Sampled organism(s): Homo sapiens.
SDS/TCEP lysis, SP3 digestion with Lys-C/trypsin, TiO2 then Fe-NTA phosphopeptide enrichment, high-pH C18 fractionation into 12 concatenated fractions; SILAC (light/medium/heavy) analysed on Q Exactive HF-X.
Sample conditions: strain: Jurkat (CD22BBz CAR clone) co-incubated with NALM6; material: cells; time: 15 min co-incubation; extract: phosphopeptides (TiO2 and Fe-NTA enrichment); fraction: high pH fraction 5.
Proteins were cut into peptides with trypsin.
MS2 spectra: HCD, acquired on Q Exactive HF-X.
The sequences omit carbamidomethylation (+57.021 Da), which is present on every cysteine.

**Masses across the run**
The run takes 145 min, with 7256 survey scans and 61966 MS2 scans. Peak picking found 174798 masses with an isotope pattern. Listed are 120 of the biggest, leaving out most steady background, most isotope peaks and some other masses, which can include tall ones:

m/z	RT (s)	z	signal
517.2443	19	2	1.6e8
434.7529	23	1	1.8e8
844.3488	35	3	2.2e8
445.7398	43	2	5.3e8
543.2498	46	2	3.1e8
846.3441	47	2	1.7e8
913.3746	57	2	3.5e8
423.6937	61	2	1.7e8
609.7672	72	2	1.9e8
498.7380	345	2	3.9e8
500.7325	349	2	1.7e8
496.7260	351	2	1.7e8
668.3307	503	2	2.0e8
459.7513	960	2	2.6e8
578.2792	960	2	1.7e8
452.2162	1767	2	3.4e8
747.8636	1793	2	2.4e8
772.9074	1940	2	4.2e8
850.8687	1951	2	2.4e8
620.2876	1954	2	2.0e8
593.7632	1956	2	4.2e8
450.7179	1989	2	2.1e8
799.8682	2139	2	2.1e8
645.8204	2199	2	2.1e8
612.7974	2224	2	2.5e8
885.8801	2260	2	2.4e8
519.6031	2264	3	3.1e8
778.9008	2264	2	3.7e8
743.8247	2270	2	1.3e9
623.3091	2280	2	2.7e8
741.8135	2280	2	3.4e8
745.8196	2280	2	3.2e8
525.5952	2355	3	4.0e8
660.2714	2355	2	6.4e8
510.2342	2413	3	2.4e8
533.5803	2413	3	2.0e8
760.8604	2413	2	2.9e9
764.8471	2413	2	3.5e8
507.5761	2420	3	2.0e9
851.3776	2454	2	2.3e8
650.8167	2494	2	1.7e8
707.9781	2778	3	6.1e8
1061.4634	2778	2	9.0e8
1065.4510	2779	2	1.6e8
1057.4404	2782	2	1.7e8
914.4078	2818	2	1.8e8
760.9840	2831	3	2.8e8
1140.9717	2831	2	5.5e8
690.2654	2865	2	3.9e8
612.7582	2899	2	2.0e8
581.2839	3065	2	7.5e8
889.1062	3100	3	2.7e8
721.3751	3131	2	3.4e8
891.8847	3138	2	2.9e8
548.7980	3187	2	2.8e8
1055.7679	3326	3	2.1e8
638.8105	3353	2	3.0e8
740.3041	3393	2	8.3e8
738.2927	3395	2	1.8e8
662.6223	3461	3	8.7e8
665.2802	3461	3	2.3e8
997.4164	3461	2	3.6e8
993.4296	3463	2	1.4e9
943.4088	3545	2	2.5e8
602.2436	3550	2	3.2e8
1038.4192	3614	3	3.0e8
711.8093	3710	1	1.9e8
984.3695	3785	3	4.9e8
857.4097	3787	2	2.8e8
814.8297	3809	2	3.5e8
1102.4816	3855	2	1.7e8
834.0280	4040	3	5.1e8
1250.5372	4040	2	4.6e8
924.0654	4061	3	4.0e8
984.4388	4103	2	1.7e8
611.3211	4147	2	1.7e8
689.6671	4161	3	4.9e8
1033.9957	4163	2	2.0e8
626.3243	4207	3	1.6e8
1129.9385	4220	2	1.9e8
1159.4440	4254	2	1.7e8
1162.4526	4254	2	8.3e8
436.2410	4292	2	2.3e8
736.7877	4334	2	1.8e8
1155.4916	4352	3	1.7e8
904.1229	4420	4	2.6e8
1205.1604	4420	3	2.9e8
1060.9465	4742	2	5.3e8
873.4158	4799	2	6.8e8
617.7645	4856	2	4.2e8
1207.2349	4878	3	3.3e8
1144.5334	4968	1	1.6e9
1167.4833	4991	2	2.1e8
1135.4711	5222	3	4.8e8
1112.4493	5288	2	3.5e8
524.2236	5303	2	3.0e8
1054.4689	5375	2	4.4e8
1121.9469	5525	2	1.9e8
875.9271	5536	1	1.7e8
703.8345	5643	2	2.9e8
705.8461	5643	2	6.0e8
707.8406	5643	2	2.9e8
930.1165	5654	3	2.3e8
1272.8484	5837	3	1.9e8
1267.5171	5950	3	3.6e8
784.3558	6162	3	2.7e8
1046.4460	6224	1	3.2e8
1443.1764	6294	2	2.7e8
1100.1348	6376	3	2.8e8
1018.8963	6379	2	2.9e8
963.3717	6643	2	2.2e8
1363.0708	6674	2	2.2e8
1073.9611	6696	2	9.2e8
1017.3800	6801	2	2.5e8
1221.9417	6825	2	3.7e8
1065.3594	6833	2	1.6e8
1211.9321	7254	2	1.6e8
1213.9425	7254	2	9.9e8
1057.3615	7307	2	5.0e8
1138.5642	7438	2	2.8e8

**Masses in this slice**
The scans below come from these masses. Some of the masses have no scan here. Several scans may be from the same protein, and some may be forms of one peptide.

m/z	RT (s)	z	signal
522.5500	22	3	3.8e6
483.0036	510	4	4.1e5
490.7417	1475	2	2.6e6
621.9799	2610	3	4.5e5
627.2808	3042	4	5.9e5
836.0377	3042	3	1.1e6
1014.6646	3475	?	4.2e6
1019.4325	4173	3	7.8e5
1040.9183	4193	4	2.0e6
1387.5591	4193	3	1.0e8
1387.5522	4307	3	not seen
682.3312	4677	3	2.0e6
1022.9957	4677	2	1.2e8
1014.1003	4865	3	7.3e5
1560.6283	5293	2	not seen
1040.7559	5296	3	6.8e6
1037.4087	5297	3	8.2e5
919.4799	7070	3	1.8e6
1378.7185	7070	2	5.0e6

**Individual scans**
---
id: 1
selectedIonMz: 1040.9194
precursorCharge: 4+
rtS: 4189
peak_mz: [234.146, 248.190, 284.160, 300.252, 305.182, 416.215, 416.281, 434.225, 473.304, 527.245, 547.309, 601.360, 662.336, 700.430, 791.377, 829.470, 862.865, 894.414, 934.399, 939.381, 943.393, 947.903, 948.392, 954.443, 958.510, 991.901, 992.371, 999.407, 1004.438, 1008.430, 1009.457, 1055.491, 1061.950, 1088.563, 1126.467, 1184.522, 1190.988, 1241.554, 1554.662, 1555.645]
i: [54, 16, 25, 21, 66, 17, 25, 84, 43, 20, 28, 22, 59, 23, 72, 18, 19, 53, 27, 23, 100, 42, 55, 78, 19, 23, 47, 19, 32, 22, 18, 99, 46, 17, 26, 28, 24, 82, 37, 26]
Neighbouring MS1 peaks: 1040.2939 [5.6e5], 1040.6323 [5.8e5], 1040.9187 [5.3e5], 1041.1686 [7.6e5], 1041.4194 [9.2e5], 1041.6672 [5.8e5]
Rank 1: SPVNEDNQDGVTHSDGAGNLDEEQDS(ph)EGETYEDIEASK (secure)
From: FYN-binding protein 1 (FYB1, O15117)
Peaks accounted for: 234.146 y2, 284.160 b3, 305.182 y3, 416.215 y4-H2O, 434.225 y4, 527.245 b5, 547.309 y5, 662.336 y6, 791.377 y7, 939.381 b19-NH3^2, 947.903 b19^2, 954.443 y8, 999.407 b9, 1004.438 b20^2, 1055.491 y9, 1061.950 b21^2, 1126.467 b22^2, 1184.522 y10, 1190.988 b23^2, 1241.554 y11

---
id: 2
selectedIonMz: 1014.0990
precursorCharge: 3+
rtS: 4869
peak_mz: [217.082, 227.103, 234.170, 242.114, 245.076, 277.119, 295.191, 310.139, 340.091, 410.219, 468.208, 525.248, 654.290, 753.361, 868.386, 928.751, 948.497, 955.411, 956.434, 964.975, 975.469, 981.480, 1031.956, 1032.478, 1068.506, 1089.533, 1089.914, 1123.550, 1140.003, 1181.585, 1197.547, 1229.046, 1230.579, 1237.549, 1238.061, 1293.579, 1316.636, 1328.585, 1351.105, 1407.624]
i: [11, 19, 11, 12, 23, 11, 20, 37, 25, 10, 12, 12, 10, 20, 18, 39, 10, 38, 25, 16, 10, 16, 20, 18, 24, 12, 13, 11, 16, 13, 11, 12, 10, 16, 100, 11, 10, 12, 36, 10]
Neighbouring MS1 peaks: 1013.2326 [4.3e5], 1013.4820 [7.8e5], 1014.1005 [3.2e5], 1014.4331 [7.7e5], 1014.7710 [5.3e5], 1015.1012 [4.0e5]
Rank 1: SAT(ph)PEPVTDNR(+6)DVEDMELSDVEDDGSK(+4) (uncertain); S(ph)ATPEPVTDNR(+6)DVEDMELSDVEDDGSK(+4) (uncertain)
Localization is not certain.
From: Regulation of nuclear pre-mRNA domain-containing protein 2 (RPRD2, Q5VT52)
Fragments explained for the leading candidate: 217.082 internal TD, 227.103 internal PE, 242.114 b3-H3PO4, 245.076 internal ED, 295.191 y3, 340.091 b3, 410.219 y4, 468.208 b5-H3PO4, 525.248 y5, 654.290 y6, 753.361 y7, 868.386 y8, 955.411 y9, 1031.956 y18^2, 1068.506 y10, 1140.003 y20^2, 1197.547 y11, 1229.046 y22-H2O^2, 1238.061 y22^2, 1293.579 y23-H2O^2, 1328.585 y12, 1351.105 y24^2

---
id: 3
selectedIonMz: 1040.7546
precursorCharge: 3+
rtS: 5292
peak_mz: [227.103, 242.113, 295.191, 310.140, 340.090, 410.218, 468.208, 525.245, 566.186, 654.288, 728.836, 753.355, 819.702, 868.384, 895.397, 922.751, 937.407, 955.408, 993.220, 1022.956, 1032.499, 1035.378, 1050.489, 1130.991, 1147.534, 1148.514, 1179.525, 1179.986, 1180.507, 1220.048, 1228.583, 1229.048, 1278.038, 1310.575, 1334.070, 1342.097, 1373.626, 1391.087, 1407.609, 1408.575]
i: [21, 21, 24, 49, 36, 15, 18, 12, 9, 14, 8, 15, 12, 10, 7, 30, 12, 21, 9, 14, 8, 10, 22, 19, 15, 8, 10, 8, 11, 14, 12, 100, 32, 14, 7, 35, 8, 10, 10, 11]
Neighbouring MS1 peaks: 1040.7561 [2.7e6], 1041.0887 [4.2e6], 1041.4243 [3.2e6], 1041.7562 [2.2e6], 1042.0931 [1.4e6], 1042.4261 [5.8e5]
Rank 1: SAT(ph)PEPVTDNR(+6)DVEDMELS(ph)DVEDDGSK(+4) (uncertain); S(ph)ATPEPVTDNR(+6)DVEDMELS(ph)DVEDDGSK(+4) (uncertain)
Localization is not certain.
From: Regulation of nuclear pre-mRNA domain-containing protein 2 (RPRD2, Q5VT52)
Fragments explained for the leading candidate: 227.103 internal PE, 242.113 b3-H3PO4, 295.191 y3, 340.090 b3, 410.218 y4, 468.208 b5-H3PO4, 525.245 y5, 566.186 b5, 654.288 y6, 753.355 y7, 868.384 y8, 937.407 y9-H3PO4, 1022.956 y18-H3PO4^2, 1035.378 y9, 1050.489 y10-H3PO4, 1130.991 y20-H3PO4^2, 1179.525 y11-H3PO4, 1179.986 y20^2, 1229.048 y22-H3PO4^2, 1278.038 y22^2, 1310.575 y12-H3PO4, 1342.097 y24-H3PO4^2, 1391.087 y24^2

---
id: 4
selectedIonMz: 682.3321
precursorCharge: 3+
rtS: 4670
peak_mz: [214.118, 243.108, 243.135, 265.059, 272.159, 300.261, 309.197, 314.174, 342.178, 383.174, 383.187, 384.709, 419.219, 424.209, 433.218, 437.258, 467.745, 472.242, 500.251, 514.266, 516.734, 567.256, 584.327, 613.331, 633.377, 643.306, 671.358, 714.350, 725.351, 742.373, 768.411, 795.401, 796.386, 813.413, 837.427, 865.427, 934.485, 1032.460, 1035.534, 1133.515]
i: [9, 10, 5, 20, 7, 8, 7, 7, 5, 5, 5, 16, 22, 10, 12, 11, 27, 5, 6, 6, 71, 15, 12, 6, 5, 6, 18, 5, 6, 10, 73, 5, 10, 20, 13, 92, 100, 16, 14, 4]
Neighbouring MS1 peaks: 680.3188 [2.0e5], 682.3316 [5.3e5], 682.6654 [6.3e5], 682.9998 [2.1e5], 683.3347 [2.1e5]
Rank 1: VNQSALEAVTPS(ph)PSFQQR(+6) (secure)
From: DCC-interacting protein 13-alpha (APPL1, Q9UKG1)
Peaks accounted for: 214.118 b2, 243.108 internal NQ, 243.135 internal LE, 265.059 internal PS(ph), 272.159 internal SAL, 309.197 y2, 314.174 internal ALE, 342.178 b3, 384.709 y6^2, 419.219 y7-H3PO4^2, 437.258 y3, 467.745 y8-H3PO4^2, 500.251 b5, 516.734 y8^2, 567.256 y9^2, 584.327 y4, 613.331 b6, 643.306 y11-H2O^2, 671.358 y5, 725.351 b7-NH3, 742.373 b7, 768.411 y6, 795.401 b8-H2O, 796.386 b8-NH3, 813.413 b8, 837.427 y7-H3PO4, 934.485 y8-H3PO4, 1032.460 y8, 1035.534 y9-H3PO4, 1133.515 y9

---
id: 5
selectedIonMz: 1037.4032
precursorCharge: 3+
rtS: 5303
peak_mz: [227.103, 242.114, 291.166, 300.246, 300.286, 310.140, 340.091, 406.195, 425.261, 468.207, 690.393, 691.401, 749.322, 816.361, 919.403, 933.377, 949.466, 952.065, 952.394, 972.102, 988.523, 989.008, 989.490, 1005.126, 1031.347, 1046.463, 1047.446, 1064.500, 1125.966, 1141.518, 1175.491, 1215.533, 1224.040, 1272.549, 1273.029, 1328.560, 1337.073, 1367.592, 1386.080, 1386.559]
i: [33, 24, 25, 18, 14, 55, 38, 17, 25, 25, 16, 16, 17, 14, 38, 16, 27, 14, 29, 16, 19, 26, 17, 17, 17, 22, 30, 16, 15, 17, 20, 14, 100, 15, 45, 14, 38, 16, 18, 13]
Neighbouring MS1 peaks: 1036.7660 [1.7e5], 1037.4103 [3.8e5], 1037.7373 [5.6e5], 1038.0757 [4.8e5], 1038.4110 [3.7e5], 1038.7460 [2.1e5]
Rank 1: S(ph)ATPEPVTDNRDVEDMELS(ph)DVEDDGSK (uncertain); SAT(ph)PEPVTDNRDVEDMELS(ph)DVEDDGSK (uncertain)
Localization is not certain.
From: Regulation of nuclear pre-mRNA domain-containing protein 2 (RPRD2, Q5VT52)
Fragments explained for the leading candidate: 227.103 internal PE, 242.114 b3-H3PO4, 291.166 y3, 340.091 b3, 406.195 y4, 468.207 b5-H3PO4, 749.322 y7, 933.377 y9-H3PO4, 1031.347 y9, 1046.463 y10-H3PO4, 1125.966 y20-H3PO4^2, 1175.491 y11-H3PO4, 1224.040 y22-H3PO4^2, 1273.029 y22^2, 1328.560 y23-H2O^2, 1337.073 y24-H3PO4^2, 1386.080 y24^2

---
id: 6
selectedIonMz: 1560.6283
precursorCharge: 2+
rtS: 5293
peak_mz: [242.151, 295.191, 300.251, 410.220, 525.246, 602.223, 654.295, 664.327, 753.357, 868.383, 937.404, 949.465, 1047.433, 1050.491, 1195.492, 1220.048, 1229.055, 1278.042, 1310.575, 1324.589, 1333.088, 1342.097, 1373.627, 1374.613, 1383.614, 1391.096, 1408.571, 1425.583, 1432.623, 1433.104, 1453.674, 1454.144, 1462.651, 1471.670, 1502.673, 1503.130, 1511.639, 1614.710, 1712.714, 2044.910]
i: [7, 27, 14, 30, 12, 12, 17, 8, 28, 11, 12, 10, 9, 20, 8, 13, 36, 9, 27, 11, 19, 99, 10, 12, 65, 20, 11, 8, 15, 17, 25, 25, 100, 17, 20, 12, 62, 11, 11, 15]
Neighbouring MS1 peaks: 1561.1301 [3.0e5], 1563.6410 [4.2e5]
Rank 1: SAT(ph)PEPVTDNR(+6)DVEDMELS(ph)DVEDDGSK(+4) (uncertain); S(ph)ATPEPVTDNR(+6)DVEDMELS(ph)DVEDDGSK(+4) (outside chance)
Localization is not certain.
From: Regulation of nuclear pre-mRNA domain-containing protein 2 (RPRD2, Q5VT52)
Fragments explained for the leading candidate: 295.191 y3, 410.220 y4, 525.246 y5, 654.295 y6, 664.327 b7-H3PO4, 753.357 y7, 868.383 y8, 937.404 y9-H3PO4, 1050.491 y10-H3PO4, 1229.055 y22-H3PO4^2, 1278.042 y22^2, 1310.575 y12-H3PO4, 1342.097 y24-H3PO4^2, 1391.096 y24^2, 1408.571 y12, 1425.583 y13-H3PO4, 1432.623 y25-H3PO4^2, 1511.639 precursor-H3PO4^2, 1712.714 b15, 2044.910 y18-H3PO4

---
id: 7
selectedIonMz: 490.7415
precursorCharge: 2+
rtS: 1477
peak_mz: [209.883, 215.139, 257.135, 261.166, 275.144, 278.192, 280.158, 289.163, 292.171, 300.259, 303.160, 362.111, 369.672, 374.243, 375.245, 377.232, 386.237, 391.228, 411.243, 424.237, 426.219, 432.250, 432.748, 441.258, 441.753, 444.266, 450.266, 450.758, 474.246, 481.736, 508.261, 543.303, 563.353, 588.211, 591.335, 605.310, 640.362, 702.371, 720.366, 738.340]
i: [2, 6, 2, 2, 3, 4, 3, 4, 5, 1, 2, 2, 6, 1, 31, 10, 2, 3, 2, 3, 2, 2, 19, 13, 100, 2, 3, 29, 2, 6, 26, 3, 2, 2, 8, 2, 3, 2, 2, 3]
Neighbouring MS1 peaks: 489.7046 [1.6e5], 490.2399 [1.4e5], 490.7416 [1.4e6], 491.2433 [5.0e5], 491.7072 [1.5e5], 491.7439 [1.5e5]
Rank 1: ER(+6)FS(ph)PPR(+6) (secure)
From: Serrate RNA effector molecule homolog (SRRT, Q9BXP5)
Peaks accounted for: 261.166 y2-NH3, 275.144 b2-NH3, 278.192 y2, 292.171 b2, 303.160 b5-H3PO4^2, 362.111 internal S(ph)PP, 375.245 y3, 377.232 y6-H3PO4^2, 411.243 a3, 426.219 y6^2, 441.753 precursor-H3PO4^2, 444.266 y4-H3PO4, 481.736 precursor-H2O^2, 508.261 b4-H3PO4, 591.335 y5-H3PO4, 605.310 b5-H3PO4, 702.371 b6-H3PO4

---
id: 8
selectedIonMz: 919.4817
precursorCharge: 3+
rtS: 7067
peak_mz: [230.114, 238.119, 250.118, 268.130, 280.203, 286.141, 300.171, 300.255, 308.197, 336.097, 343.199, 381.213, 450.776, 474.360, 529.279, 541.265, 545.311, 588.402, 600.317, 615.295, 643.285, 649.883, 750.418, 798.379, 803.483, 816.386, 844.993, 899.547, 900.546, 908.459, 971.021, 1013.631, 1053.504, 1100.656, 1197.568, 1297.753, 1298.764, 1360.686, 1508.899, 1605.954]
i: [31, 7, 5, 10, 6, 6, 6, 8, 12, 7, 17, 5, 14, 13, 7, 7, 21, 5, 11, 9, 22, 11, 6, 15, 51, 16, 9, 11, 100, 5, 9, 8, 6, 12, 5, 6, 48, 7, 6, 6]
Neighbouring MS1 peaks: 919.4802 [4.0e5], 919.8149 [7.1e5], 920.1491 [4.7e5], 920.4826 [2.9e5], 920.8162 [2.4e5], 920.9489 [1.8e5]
Rank 1: TQLWASEPGT(ph)PPLPTSLPSQNPILK(+4) (secure)
From: Serrate RNA effector molecule homolog (SRRT, Q9BXP5)
Peaks accounted for: 230.114 b2, 268.130 internal PTS-H2O, 286.141 internal PTS, 300.171 internal LW, 308.197 internal PPL, 336.097 internal PGT(ph), 343.199 b3, 450.776 y8^2, 474.360 y4, 529.279 b4, 588.402 y5, 600.317 b5, 643.285 internal PGT(ph)PPL, 649.883 y12^2, 798.379 b7-H2O, 816.386 b7, 844.993 y16-H3PO4^2, 900.546 y8, 971.021 y18^2, 1013.631 y9, 1053.504 b10-H3PO4, 1100.656 y10, 1298.764 y12, 1360.686 b13-H3PO4, 1508.899 y14, 1605.954 y15

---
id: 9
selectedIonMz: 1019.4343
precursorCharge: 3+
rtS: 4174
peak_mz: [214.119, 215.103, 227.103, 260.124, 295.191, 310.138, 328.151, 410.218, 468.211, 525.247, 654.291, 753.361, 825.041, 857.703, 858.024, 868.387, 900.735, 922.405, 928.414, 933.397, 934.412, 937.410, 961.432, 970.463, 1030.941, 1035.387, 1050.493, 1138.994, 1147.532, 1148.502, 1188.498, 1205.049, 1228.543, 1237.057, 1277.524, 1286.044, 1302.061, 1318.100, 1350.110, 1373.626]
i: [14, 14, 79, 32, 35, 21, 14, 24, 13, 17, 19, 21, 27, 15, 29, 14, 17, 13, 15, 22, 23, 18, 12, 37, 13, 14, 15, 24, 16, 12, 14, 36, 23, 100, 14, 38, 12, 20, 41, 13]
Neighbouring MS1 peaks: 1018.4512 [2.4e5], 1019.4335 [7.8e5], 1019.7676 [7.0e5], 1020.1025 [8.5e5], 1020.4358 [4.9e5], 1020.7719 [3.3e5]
Rank 1: SATPEPVTDNR(+6)DVEDM(ox)ELS(ph)DVEDDGSK(+4) (secure)
From: Regulation of nuclear pre-mRNA domain-containing protein 2 (RPRD2, Q5VT52)
Peaks accounted for: 215.103 internal DV, 227.103 internal PE, 260.124 b3, 295.191 y3, 328.151 internal TPE, 410.218 y4, 468.211 b5-H2O, 525.247 y5, 654.291 y6, 753.361 y7, 868.387 y8, 937.410 y9-H3PO4, 1035.387 y9, 1050.493 y10-H3PO4, 1138.994 y20-H3PO4^2, 1237.057 y22-H3PO4^2, 1277.524 y11, 1286.044 y22^2, 1350.110 y24-H3PO4^2

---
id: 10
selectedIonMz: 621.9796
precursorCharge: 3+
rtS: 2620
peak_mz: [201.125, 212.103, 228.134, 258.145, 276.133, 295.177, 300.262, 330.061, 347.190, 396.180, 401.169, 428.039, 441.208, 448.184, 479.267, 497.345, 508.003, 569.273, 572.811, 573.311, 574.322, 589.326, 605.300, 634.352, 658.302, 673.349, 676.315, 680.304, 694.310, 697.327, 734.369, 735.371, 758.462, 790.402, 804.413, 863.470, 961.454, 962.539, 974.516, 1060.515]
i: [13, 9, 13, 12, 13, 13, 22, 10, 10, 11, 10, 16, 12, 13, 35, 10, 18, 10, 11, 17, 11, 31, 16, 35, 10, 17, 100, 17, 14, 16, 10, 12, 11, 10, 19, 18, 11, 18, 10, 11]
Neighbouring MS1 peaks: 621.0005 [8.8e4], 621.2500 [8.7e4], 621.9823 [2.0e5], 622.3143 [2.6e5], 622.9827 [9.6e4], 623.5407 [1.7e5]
Rank 1: FGS(ph)PKPPVAVKPSSEEK (probable)
From: FYN-binding protein 1 (FYB1, O15117)
Peaks accounted for: 258.145 y2-H2O, 347.190 b7-H3PO4^2, 396.180 b7^2, 401.169 internal PSSE, 589.326 precursor-H3PO4^3, 634.352 y12^2, 658.302 y6-H2O, 676.315 y6, 804.413 y7, 863.470 b9-H3PO4, 961.454 b9, 962.539 b10-H3PO4, 974.516 y9, 1060.515 b10

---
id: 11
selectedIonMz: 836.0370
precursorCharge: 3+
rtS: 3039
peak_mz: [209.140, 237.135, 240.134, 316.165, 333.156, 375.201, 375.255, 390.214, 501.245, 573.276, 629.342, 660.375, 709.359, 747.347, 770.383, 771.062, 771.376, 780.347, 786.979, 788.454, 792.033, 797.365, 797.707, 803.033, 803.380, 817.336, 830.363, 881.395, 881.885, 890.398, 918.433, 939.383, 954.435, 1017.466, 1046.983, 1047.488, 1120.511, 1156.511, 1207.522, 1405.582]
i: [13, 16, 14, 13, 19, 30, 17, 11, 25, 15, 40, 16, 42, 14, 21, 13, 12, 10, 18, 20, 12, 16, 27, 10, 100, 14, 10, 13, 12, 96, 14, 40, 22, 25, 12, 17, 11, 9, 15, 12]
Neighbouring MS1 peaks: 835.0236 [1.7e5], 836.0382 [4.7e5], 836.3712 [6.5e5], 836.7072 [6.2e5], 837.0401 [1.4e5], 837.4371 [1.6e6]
Rank 1: PAFGQKPPLSTENSHEDES(ph)PMK (probable)
From: FYN-binding protein 1 (FYB1, O15117)
Peaks accounted for: 316.165 b3, 333.156 internal FGQ, 375.201 y3, 501.245 b5, 573.276 y5-H3PO4, 629.342 b6, 709.359 b7-NH3, 803.380 precursor-H3PO4^3, 817.336 y7-H3PO4, 830.363 precursor-NH3^3, 890.398 y16-H3PO4^2, 918.433 b17^2, 939.383 y16^2, 954.435 y17-H3PO4^2, 1017.466 b19-H3PO4^2, 1046.983 y19-H3PO4^2, 1047.488 y19-H3PO4^2 iso1, 1120.511 y20-H3PO4^2

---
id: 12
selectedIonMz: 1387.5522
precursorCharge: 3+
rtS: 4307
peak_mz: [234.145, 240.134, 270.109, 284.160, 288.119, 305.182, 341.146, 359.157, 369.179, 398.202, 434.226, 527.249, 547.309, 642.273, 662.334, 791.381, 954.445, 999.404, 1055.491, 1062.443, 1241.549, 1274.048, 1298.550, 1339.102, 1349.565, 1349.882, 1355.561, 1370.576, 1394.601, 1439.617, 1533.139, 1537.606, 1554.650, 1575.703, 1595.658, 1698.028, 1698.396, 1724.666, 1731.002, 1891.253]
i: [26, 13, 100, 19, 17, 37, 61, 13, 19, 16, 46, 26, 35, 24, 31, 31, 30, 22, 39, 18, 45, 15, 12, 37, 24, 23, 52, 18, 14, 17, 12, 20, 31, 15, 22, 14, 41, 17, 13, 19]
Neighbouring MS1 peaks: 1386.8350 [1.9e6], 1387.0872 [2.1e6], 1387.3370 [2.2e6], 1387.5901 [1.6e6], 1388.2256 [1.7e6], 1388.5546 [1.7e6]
The same neutral mass as scan 1, in a different charge state, but 2 min later. The peaks in common include that scan's y3, y4, y5, y6, y7, y8, y9 and y11.
Rank 1: SPVNEDNQDGVTHSDGAGNLDEEQDS(ph)EGETYEDIEASK (probable)
From: FYN-binding protein 1 (FYB1, O15117)
Peaks accounted for: 234.145 y2, 270.109 internal GET-H2O, 284.160 b3, 288.119 internal GET, 305.182 y3, 398.202 b4, 434.226 y4, 527.249 b5, 547.309 y5, 642.273 b6, 662.334 y6, 791.381 y7, 954.445 y8, 999.404 b9, 1055.491 y9, 1241.549 y11, 1439.617 y13-H3PO4, 1537.606 y13, 1554.650 y14-H3PO4, 1595.658 b15

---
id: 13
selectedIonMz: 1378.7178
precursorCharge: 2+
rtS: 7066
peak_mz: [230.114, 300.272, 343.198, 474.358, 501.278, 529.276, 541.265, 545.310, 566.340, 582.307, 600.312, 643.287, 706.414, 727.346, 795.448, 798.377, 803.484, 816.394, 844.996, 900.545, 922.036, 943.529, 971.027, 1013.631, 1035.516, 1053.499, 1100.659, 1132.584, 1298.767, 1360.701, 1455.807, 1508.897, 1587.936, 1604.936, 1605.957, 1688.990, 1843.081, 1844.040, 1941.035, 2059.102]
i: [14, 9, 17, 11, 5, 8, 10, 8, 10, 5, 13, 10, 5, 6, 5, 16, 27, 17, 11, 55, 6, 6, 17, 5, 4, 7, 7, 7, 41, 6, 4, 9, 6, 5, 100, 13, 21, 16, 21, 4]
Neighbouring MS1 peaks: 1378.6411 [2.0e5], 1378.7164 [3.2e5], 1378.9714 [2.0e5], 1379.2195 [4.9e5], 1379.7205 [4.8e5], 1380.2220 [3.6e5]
The same neutral mass as scan 8, at another charge and at about the same time. Shared peaks include scan 8's y4, y8, y9, y10, y12, y14, y15 and y18^2.
Rank 1: TQLWASEPGT(ph)PPLPTSLPSQNPILK(+4) (secure)
From: Serrate RNA effector molecule homolog (SRRT, Q9BXP5)
Peaks accounted for: 230.114 b2, 343.198 b3, 474.358 y4, 501.278 a4, 529.276 b4, 582.307 b5-H2O, 600.312 b5, 643.287 internal PGT(ph)PPL, 798.377 b7-H2O, 803.484 y7, 816.394 b7, 844.996 y16-H3PO4^2, 900.545 y8, 922.036 y18-H3PO4^2, 971.027 y18^2, 1013.631 y9, 1053.499 b10-H3PO4, 1100.659 y10, 1298.767 y12, 1360.701 b13-H3PO4, 1508.897 y14, 1587.936 y15-H2O, 1605.957 y15, 1688.990 y16-H3PO4, 1843.081 y18-H3PO4, 1941.035 y18

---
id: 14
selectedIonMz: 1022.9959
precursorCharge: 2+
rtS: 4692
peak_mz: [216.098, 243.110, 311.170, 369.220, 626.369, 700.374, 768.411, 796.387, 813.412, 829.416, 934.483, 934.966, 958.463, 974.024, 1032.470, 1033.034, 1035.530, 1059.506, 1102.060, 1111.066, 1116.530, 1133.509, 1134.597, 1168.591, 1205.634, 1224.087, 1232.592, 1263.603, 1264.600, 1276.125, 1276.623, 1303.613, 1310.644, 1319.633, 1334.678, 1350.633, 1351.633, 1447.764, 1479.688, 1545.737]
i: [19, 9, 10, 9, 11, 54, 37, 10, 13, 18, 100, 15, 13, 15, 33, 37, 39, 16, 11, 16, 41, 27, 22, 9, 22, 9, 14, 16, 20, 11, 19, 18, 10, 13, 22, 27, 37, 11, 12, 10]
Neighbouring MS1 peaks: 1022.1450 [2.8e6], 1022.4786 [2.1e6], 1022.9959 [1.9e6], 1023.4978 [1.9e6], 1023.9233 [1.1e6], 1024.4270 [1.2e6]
Same neutral mass as scan 4, at another charge and at about the same time. The peaks in common include that scan's b8, y6, y8 and y9.
Rank 1: VNQSALEAVTPS(ph)PSFQQR(+6) (probable)
From: DCC-interacting protein 13-alpha (APPL1, Q9UKG1)
Peaks accounted for: 216.098 internal QS, 243.110 internal NQ, 768.411 y6, 796.387 b8-NH3, 813.412 b8, 934.483 y8-H3PO4, 1032.470 y8, 1035.530 y9-H3PO4, 1133.509 y9, 1134.597 y10-H3PO4, 1205.634 y11-H3PO4, 1232.592 y10, 1303.613 y11, 1334.678 y12-H3PO4, 1447.764 y13-H3PO4, 1545.737 y13

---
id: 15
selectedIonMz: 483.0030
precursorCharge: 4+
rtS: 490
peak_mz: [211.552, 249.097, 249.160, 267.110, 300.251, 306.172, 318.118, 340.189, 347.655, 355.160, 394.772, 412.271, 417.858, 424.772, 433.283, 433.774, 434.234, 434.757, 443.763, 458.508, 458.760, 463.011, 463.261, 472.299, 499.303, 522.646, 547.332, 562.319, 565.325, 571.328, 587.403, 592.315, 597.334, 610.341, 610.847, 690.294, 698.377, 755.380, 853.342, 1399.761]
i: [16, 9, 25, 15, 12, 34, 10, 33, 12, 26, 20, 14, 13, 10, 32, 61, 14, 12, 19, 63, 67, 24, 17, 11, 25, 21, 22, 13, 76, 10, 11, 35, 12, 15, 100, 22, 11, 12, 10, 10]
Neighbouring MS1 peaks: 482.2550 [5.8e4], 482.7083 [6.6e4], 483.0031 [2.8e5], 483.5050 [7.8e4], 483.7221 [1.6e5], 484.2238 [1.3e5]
Rank 1: HES(ph)LR(+6)PAAGQSR(+6)PPTAR(+6) (uncertain)
From: DCC-interacting protein 13-alpha (APPL1, Q9UKG1), if the peptide is right
Peaks accounted for: 249.097 b2-H2O, 267.110 b2, 306.172 b5-H3PO4^2, 355.160 b5^2, 458.508 precursor-H3PO4^4, 458.760 precursor-H3PO4^4 iso1, 499.303 y14^3, 547.332 y5, 562.319 y11^2, 610.847 y12^2

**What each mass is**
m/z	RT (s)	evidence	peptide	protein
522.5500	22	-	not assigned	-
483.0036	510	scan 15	HES(ph)LR(+6)PAAGQSR(+6)PPTAR(+6) (uncertain)	APPL1, if the peptide is right
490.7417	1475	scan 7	ER(+6)FS(ph)PPR(+6)	SRRT
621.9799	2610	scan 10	FGS(ph)PKPPVAVKPSSEEK	FYB1
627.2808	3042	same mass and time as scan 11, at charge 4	PAFGQKPPLSTENSHEDES(ph)PMK	FYB1
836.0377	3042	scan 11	PAFGQKPPLSTENSHEDES(ph)PMK	FYB1
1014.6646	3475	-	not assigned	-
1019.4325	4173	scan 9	SATPEPVTDNR(+6)DVEDM(ox)ELS(ph)DVEDDGSK(+4)	RPRD2
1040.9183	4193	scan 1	SPVNEDNQDGVTHSDGAGNLDEEQDS(ph)EGETYEDIEASK	FYB1
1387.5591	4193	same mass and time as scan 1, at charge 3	SPVNEDNQDGVTHSDGAGNLDEEQDS(ph)EGETYEDIEASK	FYB1
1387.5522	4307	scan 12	SPVNEDNQDGVTHSDGAGNLDEEQDS(ph)EGETYEDIEASK	FYB1
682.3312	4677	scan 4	VNQSALEAVTPS(ph)PSFQQR(+6)	APPL1
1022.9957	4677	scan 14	VNQSALEAVTPS(ph)PSFQQR(+6)	APPL1
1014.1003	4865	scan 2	SAT(ph)PEPVTDNR(+6)DVEDMELSDVEDDGSK(+4) (site uncertain)	RPRD2
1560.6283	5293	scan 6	SAT(ph)PEPVTDNR(+6)DVEDMELS(ph)DVEDDGSK(+4) (site uncertain)	RPRD2
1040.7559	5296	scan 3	SAT(ph)PEPVTDNR(+6)DVEDMELS(ph)DVEDDGSK(+4) (site uncertain)	RPRD2
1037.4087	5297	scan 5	S(ph)ATPEPVTDNRDVEDMELS(ph)DVEDDGSK (site uncertain)	RPRD2
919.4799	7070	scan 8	TQLWASEPGT(ph)PPLPTSLPSQNPILK(+4)	SRRT
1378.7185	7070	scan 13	TQLWASEPGT(ph)PPLPTSLPSQNPILK(+4)	SRRT

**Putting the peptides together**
- Scans 1, 10, 11 and 12: 3 peptides of FYN-binding protein 1 (FYB1, O15117). These scans cover residues 57-73, 196-217 and 432-469 of its 783 residues.
- Scans 7, 8 and 13: 2 peptides of Serrate RNA effector molecule homolog (SRRT, Q9BXP5). These scans cover residues 64-70 and 535-559 of its 876 residues.